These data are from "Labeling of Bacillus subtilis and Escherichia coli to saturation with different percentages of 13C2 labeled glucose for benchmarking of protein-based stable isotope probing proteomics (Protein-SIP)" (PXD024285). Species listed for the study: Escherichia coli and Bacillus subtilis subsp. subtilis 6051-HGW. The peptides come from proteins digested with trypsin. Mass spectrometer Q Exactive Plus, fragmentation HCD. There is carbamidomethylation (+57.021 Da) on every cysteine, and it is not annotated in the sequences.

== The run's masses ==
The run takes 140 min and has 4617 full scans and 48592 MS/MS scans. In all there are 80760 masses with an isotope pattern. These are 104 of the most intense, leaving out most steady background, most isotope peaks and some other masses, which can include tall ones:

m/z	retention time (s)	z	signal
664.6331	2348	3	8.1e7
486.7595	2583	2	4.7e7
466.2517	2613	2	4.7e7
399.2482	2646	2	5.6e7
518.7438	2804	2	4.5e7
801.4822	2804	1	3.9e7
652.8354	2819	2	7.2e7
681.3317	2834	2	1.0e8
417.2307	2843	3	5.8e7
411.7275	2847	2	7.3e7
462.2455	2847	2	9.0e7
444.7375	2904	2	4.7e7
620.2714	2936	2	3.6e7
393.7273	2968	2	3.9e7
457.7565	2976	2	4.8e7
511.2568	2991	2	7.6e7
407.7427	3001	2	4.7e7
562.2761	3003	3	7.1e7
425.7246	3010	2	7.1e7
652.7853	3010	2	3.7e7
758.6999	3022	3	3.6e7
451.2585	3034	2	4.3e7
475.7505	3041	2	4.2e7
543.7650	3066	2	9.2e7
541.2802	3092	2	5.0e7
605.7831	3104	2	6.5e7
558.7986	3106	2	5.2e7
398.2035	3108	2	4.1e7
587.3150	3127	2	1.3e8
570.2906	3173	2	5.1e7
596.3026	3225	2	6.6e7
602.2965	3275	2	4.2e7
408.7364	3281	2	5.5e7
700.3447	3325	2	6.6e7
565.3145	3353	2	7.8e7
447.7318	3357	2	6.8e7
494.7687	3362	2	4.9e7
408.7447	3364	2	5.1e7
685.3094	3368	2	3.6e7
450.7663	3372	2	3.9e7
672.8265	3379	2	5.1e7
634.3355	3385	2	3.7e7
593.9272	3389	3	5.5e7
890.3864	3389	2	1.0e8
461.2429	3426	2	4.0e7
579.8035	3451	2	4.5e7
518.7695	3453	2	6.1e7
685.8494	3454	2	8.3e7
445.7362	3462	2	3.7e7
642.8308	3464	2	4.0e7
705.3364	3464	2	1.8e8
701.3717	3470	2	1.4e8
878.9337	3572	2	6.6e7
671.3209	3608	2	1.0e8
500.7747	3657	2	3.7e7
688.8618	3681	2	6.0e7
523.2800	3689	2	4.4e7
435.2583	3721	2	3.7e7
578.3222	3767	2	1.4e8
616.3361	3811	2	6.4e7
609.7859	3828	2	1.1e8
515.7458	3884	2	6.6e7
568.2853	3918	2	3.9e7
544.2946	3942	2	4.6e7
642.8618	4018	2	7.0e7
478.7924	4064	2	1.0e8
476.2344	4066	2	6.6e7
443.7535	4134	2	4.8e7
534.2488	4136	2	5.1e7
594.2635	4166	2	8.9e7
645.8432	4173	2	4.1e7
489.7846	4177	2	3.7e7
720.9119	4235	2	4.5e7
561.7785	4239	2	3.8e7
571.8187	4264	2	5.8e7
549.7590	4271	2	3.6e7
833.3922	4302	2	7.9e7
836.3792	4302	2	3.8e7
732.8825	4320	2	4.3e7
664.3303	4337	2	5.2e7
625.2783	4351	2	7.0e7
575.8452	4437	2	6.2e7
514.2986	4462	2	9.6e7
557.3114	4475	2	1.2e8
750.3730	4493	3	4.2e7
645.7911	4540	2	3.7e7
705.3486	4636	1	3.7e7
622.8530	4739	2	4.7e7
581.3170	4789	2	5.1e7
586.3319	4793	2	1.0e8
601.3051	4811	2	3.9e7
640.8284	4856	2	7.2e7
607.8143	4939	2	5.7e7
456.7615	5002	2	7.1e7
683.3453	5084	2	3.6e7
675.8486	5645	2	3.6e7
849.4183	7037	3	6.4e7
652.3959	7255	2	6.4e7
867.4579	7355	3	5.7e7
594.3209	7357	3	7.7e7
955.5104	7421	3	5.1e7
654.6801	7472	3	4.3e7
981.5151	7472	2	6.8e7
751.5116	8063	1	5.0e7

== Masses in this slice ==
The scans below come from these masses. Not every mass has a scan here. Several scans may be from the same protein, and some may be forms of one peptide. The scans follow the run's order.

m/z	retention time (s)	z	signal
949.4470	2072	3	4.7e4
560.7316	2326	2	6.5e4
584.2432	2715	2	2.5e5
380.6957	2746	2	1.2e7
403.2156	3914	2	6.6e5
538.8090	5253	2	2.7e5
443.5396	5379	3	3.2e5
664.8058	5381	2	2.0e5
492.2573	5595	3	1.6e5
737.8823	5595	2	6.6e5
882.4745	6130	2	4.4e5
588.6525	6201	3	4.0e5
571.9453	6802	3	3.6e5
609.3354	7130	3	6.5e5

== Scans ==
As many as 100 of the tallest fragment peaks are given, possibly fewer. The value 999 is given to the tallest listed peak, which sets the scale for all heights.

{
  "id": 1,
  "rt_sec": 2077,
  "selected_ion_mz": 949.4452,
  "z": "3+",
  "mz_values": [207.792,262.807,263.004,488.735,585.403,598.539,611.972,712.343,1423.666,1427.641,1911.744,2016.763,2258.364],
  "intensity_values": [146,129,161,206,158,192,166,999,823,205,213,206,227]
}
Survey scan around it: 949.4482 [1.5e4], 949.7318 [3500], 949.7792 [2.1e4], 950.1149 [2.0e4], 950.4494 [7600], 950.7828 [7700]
Sequences that fit: {"RAPLHQETMTEEERTDQQQFSER": "60%"}
Assigned peaks: b12++ (712.343) | b12 (1423.666)

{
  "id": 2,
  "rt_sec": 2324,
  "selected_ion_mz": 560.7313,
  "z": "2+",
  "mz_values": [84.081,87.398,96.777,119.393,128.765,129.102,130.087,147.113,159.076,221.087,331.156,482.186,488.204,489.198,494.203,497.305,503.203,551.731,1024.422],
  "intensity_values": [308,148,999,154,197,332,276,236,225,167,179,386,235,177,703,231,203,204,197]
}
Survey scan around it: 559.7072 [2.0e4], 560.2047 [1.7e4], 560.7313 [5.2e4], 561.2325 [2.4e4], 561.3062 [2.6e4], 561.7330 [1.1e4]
Sequences that fit: none found

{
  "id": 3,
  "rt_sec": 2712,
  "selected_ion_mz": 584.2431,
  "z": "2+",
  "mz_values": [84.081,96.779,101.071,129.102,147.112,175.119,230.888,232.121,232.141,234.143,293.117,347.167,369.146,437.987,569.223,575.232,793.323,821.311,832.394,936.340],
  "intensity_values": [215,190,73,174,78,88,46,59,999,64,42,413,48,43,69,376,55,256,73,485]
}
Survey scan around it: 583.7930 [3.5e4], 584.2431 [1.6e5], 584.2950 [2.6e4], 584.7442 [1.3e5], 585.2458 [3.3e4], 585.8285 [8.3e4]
Sequences that fit: {"RTDDWM(+15.99)DGR": "65%"}
Assigned peaks: y1 (175.119) | y2 (232.141) | y3 (347.167) | precursor-H2O++ (575.232) | a6 (793.323) | b6 (821.311) | b7 (936.340)

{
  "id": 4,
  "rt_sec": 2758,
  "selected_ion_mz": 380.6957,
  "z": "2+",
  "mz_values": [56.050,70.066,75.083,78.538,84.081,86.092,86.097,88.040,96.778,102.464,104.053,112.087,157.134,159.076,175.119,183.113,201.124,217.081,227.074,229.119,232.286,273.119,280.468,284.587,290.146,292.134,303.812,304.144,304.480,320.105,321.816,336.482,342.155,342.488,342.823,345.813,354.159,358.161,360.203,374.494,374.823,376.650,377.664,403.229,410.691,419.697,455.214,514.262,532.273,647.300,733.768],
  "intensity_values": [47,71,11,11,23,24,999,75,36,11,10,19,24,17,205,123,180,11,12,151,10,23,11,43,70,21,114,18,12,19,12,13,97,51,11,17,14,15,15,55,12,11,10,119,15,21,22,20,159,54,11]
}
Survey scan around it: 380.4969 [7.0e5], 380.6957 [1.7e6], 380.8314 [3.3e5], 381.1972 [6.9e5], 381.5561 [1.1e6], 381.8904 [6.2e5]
Sequences that fit: {"DIEAGQK": "50%"}
Assigned peaks: imm. K-NH3 (84.081) | imm. L/I (86.097) | a1 (88.040) | a2 (201.124) | b2 (229.119) | b3 (358.161) | y4 (403.229) | y5-H2O (514.262) | y5 (532.273)

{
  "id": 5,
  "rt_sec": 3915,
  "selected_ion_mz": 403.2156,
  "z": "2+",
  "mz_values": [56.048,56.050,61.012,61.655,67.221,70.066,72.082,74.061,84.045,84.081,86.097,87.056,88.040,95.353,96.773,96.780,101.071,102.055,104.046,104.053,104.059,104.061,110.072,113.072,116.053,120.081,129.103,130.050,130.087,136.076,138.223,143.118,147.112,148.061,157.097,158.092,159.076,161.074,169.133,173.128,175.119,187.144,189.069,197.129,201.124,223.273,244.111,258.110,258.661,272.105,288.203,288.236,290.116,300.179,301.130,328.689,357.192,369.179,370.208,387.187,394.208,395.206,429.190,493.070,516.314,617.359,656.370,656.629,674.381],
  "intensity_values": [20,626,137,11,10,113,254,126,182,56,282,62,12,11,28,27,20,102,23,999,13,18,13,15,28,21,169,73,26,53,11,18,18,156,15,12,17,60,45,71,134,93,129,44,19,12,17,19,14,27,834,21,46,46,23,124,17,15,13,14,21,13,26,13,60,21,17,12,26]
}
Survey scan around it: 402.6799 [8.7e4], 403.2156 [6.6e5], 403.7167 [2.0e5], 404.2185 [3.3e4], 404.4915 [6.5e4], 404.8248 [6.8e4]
Sequences that fit: {"MGTIDLR": "95%"}
Assigned peaks: imm. T (74.061) | imm. L/I (86.097) | imm. D (88.040) | imm. M (104.053) | y1-NH3 (158.092) | int(GT) (159.076) | a2 (161.074) | y1 (175.119) | b2 (189.069) | y4++ (258.661) | b3-H2O (272.105) | y2 (288.203) | b3 (290.116) | y5-H2O++ (300.179) | y6-H2O++ (328.689) | int(GTID) (387.187) | precursor-H2O++ (394.208) | y4 (516.314) | y5 (617.359) | y6-H2O (656.370) | y6 (674.381)

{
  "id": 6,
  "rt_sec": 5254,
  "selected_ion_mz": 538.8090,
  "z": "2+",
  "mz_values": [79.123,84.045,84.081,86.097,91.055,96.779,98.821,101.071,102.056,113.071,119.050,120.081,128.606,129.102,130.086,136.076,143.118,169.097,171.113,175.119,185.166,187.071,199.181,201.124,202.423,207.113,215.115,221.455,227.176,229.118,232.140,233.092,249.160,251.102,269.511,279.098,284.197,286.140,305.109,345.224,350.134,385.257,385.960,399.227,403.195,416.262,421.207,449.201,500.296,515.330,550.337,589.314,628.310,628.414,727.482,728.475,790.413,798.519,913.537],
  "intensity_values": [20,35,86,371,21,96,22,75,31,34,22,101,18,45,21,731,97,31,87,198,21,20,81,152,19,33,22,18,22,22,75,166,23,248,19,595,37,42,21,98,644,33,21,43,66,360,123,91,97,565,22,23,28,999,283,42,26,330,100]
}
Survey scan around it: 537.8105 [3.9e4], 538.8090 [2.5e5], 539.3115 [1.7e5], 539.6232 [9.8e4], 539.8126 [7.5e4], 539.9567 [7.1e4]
Sequences that fit: {"YDAVLVAIGR": "99%"}
Assigned peaks: imm. L/I (86.097) | imm. Y (136.076) | int(AV-CO) (143.118) | int(AV) (171.113) | y1 (175.119) | int(DA) (187.071) | y2-NH3 (215.115) | y2 (232.140) | a2 (251.102) | b2 (279.098) | int(AVL) (284.197) | int(DAV) (286.140) | y3 (345.224) | b3 (350.134) | int(DAVL) (399.227) | y4 (416.262) | a4 (421.207) | b4 (449.201) | y5 (515.330) | y6 (628.414) | y7 (727.482) | y8 (798.519) | y9 (913.537)

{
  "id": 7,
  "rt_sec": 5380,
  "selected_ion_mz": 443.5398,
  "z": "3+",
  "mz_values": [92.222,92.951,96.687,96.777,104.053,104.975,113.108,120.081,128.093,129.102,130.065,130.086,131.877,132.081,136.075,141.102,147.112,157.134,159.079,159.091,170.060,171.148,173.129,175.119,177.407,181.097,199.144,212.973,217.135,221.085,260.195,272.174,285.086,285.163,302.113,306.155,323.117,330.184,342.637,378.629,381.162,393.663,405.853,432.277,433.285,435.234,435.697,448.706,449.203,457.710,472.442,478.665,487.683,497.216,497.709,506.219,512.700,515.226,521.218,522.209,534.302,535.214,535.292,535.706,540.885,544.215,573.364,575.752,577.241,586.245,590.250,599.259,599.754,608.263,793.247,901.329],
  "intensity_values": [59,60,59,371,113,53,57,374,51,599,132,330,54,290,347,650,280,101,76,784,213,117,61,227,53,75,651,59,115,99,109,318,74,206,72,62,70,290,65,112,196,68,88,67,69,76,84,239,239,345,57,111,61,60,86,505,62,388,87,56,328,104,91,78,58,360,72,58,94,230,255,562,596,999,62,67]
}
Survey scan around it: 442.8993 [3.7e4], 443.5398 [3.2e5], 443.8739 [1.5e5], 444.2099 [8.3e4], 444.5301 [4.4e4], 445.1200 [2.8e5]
Sequences that fit: {"IWDSTDALELK and a calcium ion in place of two protons (+37.947 Da), position not fixed by the fragments": "90%"}
Assigned peaks: y1-H2O (129.102) | y1-NH3 (130.086) | y1 (147.112) | imm. W (159.091) | y2 (260.195) | a2 (272.174) | y8-H2O++ (448.706) | y8-NH3++ (449.203) | y8++ (457.710) | y9-H2O++ (506.219) | y9++ (515.226) | y5 (573.364) | y10-H2O++ (599.259) | y10-NH3++ (599.754) | y10++ (608.263)

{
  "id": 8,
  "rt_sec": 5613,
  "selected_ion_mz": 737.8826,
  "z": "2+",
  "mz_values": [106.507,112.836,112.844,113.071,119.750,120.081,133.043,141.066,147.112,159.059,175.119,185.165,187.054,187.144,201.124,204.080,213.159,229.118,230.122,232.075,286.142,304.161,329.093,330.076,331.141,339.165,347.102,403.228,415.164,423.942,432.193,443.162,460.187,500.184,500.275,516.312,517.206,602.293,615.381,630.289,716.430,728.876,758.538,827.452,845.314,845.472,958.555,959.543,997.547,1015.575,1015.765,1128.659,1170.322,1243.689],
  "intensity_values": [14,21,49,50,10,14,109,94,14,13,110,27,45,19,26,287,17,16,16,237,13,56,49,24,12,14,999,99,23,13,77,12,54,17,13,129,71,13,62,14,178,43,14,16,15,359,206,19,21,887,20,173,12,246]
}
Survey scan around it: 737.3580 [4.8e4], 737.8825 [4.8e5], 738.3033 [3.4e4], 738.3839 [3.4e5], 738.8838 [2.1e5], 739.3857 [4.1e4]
Sequences that fit: {"CADLGLETVIVER": "99%"}
Assigned peaks: a1 (133.043) | y1 (175.119) | int(VI-CO) (185.165) | int(TV) (201.124) | a2 (204.080) | int(VI) (213.159) | int(DL) (229.118) | b2 (232.075) | int(DLG) (286.142) | y2 (304.161) | b3-H2O (329.093) | b3 (347.102) | y3 (403.228) | a4 (432.193) | b4 (460.187) | y4 (516.312) | b5 (517.206) | a6 (602.293) | y5 (615.381) | b6 (630.289) | y6 (716.430) | precursor-H2O++ (728.876) | y7 (845.472) | y8 (958.555) | y9 (1015.575) | y10 (1128.659) | y11 (1243.689)

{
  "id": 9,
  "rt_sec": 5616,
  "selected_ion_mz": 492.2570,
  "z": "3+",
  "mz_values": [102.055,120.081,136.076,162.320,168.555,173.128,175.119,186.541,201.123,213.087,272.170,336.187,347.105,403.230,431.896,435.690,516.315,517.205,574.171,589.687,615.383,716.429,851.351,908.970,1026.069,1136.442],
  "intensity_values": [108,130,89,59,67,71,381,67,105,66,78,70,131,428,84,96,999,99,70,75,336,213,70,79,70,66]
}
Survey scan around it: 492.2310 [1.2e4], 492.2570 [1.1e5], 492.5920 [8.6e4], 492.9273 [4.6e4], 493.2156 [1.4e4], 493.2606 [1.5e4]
Same neutral mass as scan 8, at another charge and at about the same time. The peaks in common include that scan's b3, b5, y1, y3, y4, y5 and y6.
Sequences that fit: {"CADLGLETVIVER": "99%"}
Assigned peaks: imm. E (102.055) | int(TV-CO) (173.128) | y1 (175.119) | int(TV) (201.123) | b3 (347.105) | y3 (403.230) | y4 (516.315) | b5 (517.205) | y5 (615.383) | y6 (716.429)

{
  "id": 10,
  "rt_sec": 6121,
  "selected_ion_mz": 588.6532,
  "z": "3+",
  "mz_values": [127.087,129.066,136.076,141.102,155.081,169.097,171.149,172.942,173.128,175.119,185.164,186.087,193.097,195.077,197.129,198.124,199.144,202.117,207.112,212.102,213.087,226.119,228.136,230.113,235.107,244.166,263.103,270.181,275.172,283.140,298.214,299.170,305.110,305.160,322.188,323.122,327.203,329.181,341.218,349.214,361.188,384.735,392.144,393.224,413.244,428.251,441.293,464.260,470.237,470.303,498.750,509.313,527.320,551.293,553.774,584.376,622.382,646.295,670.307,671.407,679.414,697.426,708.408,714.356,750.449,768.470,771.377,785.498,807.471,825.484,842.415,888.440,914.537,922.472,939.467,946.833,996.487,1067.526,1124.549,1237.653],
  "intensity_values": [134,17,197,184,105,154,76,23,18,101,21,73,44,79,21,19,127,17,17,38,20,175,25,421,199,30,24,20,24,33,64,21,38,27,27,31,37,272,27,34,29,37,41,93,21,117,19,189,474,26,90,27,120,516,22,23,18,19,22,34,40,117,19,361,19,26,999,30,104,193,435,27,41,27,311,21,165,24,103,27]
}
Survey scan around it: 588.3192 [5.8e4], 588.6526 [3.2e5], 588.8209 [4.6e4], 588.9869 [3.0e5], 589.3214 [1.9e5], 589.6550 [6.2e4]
Sequences that fit: {"TQVVVLGAGPAGYSAAFR": "99%"}
Assigned peaks: int(GP-CO) (127.087) | int(GA) (129.066) | imm. Y (136.076) | int(PA-CO) (141.102) | int(GP) (155.081) | int(PA) (169.097) | int(VV-CO) (171.149) | y1 (175.119) | int(GAG) (186.087) | int(VV) (199.144) | a2 (202.117) | b2-H2O (212.102) | b2-NH3 (213.087) | int(AGP) (226.119) | int(QV) (228.136) | b2 (230.113) | int(VLG) (270.181) | int(GAGP) (283.140) | int(VVV) (298.214) | int(LGAG) (299.170) | y2-NH3 (305.160) | y2 (322.188) | int(QVV) (327.203) | b3 (329.181) | int(VLGA) (341.218) | y3 (393.224) | b4 (428.251) | y4 (464.260) | y9++ (470.237) | y10++ (498.750) | b5-H2O (509.313) | b5 (527.320) | y5 (551.293) | y12-H2O++ (553.774) | b7-H2O (679.414) | b7 (697.426) | y6 (714.356) | b8-H2O (750.449) | y7 (771.377) | b9-H2O (807.471) | b9 (825.484) | y8 (842.415) | y9 (939.467) | y10 (996.487) | y11 (1067.526) | y12 (1124.549)

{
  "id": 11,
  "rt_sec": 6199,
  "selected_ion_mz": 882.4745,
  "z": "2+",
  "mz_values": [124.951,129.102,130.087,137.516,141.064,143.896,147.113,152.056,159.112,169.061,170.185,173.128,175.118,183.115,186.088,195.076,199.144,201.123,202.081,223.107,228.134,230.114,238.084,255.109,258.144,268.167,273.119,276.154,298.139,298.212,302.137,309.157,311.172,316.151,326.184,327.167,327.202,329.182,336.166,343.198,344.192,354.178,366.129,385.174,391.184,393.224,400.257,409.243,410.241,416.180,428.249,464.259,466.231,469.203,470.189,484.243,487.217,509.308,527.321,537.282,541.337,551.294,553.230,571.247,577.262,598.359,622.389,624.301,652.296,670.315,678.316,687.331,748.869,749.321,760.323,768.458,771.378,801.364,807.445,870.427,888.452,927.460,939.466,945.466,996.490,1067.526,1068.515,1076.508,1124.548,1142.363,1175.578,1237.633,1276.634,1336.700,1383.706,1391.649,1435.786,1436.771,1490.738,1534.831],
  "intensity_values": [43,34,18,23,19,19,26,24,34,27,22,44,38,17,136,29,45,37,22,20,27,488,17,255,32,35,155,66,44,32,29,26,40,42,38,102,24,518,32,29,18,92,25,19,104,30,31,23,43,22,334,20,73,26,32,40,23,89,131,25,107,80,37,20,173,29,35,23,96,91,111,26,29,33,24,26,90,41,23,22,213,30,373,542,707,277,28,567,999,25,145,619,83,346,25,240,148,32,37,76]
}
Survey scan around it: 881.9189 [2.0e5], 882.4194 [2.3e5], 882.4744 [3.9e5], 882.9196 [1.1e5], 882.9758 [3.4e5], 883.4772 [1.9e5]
Same neutral mass as scan 10, at another charge. The peaks in common include scan 10's y3, y4, y5, y7, y9, y10, y11 and y12.
Sequences that fit: {"TQVVVLGAGPAGYSAAFR": "99%"}
Assigned peaks: y1 (175.118) | int(VV) (199.144) | int(QV) (228.134) | b2 (230.114) | int(VVV) (298.212) | b3-H2O (311.172) | int(QVV) (327.202) | b3 (329.182) | y3 (393.224) | a4 (400.257) | b4-H2O (410.241) | b4 (428.249) | y4 (464.259) | b5-H2O (509.308) | b5 (527.321) | y5 (551.294) | b6-H2O (622.389) | b8 (768.458) | y7 (771.378) | y9 (939.466) | y10 (996.490) | y11 (1067.526) | y12 (1124.548) | y13 (1237.633) | y14 (1336.700) | y16 (1534.831)
Probable second peptide in the scan: ANSVDTVMGPLTWDEK (2+), giving y1 (147.113) | b2 (186.088) | b3 (273.119) | y2 (276.154) | y3 (391.184) | b5 (487.217) | y4 (577.262) | b7 (687.331) | y7 (888.452) | y8 (945.466) | y9 (1076.508) | y10 (1175.578) | y12 (1391.649)

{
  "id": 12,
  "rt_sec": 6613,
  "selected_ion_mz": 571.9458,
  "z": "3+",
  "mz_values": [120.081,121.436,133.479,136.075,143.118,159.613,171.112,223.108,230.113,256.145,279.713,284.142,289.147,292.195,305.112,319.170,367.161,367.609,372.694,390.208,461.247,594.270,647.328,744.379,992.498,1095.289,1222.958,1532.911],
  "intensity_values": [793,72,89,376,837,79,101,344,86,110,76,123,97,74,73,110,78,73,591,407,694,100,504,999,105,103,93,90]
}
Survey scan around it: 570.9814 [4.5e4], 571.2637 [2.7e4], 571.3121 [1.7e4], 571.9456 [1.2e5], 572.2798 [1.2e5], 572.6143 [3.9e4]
Sequences that fit: {"GISYETATFPWAASGR": "90%"}
Assigned peaks: imm. F (120.081) | imm. Y (136.075) | a2 (143.118) | b2 (171.112) | int(AAS) (230.113) | int(PW-CO) (256.145) | int(PW) (284.142) | y3 (319.170) | y7++ (372.694) | y4 (390.208) | y5 (461.247) | y6 (647.328) | y7 (744.379) | y9 (992.498)

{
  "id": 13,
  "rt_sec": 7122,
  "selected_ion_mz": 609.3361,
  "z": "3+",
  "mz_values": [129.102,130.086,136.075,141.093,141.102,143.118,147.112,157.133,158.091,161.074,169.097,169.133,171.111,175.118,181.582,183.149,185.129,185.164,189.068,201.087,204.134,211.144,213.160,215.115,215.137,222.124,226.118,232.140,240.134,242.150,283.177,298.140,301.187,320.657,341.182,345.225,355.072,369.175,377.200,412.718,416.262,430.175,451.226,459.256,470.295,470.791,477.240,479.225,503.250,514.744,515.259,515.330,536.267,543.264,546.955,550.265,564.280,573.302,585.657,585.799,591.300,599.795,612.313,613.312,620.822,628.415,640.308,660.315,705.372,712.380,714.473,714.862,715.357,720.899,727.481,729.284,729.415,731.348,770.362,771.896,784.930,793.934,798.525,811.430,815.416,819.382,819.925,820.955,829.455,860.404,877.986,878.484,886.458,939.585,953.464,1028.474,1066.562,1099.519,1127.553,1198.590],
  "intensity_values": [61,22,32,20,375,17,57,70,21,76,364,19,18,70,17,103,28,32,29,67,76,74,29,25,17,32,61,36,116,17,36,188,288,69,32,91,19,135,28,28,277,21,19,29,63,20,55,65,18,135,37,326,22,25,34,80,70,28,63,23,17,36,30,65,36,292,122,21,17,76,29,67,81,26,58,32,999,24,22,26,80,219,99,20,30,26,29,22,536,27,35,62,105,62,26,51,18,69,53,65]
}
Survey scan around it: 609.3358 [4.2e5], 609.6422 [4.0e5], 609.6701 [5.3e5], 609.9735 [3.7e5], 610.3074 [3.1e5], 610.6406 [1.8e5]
Relative to scan 6, this peptide measures about 749.38 Da heavier. Shared peaks include scan 6's y1, y2, y3, y4, y5, y6, y7 and y8. Shifted by that mass: scan 6's b2 to 1028.474 (b9 here), b3 to 1099.519 (b10 here), b4 to 1198.590 (b11 here).
Sequences that fit: {"APAEPQRYDAVLVAIGR": "99%"}
Assigned peaks: imm. Y (136.075) | a2 (141.102) | int(AV-CO) (143.118) | int(AI-CO) (157.133) | y1-NH3 (158.091) | b2 (169.097) | int(AV) (171.111) | y1 (175.118) | int(AI) (185.129) | int(VL-CO) (185.164) | int(AE) (201.087) | int(VL) (213.160) | y2-NH3 (215.115) | b3-H2O (222.124) | int(PQ) (226.118) | y2 (232.140) | b3 (240.134) | int(AIG) (242.150) | int(PAE) (298.140) | a4 (341.182) | y3 (345.225) | b4 (369.175) | y4 (416.262) | b9++ (514.744) | y5 (515.330) | b10++ (550.265) | y16+++ (585.657) | b11++ (599.795) | y6 (628.415) | int(PQRYD) (660.315) | y13-NH3++ (720.899) | y7 (727.481) | y13++ (729.415) | int(PQRYDA) (731.348) | y14-H2O++ (784.930) | y14++ (793.934) | y8 (798.525) | y15++ (829.455) | y16++ (877.986) | y16++ 13C (878.484) | b9 (1028.474) | b10 (1099.519) | b11 (1198.590)
Probable second peptide in the scan: GMPLYEHIAELNGTPGK (3+), giving y1 (147.112) | b2 (189.068) | y2 (204.134) | y3 (301.187) | y5 (459.256) | y6 (573.302) | y9 (886.458)

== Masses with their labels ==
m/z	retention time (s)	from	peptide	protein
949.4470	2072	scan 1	RAPLHQETMTEEERTDQQQFSER (uncertain)	CD3337/EF1877 family mobilome membrane protein (A0AAX3RRU2), if the peptide is right
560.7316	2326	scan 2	no label	-
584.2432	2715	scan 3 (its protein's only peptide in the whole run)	RTDDWM(+15.99)DGR (uncertain)	insD1 (or a close relative), if the peptide is right (rests on one peptide)
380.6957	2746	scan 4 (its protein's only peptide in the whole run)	DIEAGQK (uncertain)	proA, if the peptide is right (rests on one peptide)
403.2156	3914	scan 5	MGTIDLR	yigI
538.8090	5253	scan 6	YDAVLVAIGR	lpdA
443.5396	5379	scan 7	IWDSTDALELK with a calcium ion in place of two protons (+37.947 Da); the site is not settled	lpdA
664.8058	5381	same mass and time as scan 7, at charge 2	IWDSTDALELK plus a calcium ion in place of two protons (+37.947 Da), site not determined	lpdA
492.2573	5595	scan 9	CADLGLETVIVER	lpdA
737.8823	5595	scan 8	CADLGLETVIVER	lpdA
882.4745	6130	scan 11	TQVVVLGAGPAGYSAAFR	lpdA
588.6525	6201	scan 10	TQVVVLGAGPAGYSAAFR	lpdA
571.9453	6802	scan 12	GISYETATFPWAASGR	lpdA
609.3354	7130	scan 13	APAEPQRYDAVLVAIGR	lpdA

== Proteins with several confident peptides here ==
- Scans 6, 7, 8, 9, 10, 11, 12 and 13: 6 peptides of Dihydrolipoyl dehydrogenase (lpdA, P0A9P2). These scans cover residues 7-37, 162-172, 257-273 and 371-386 of its 474 residues.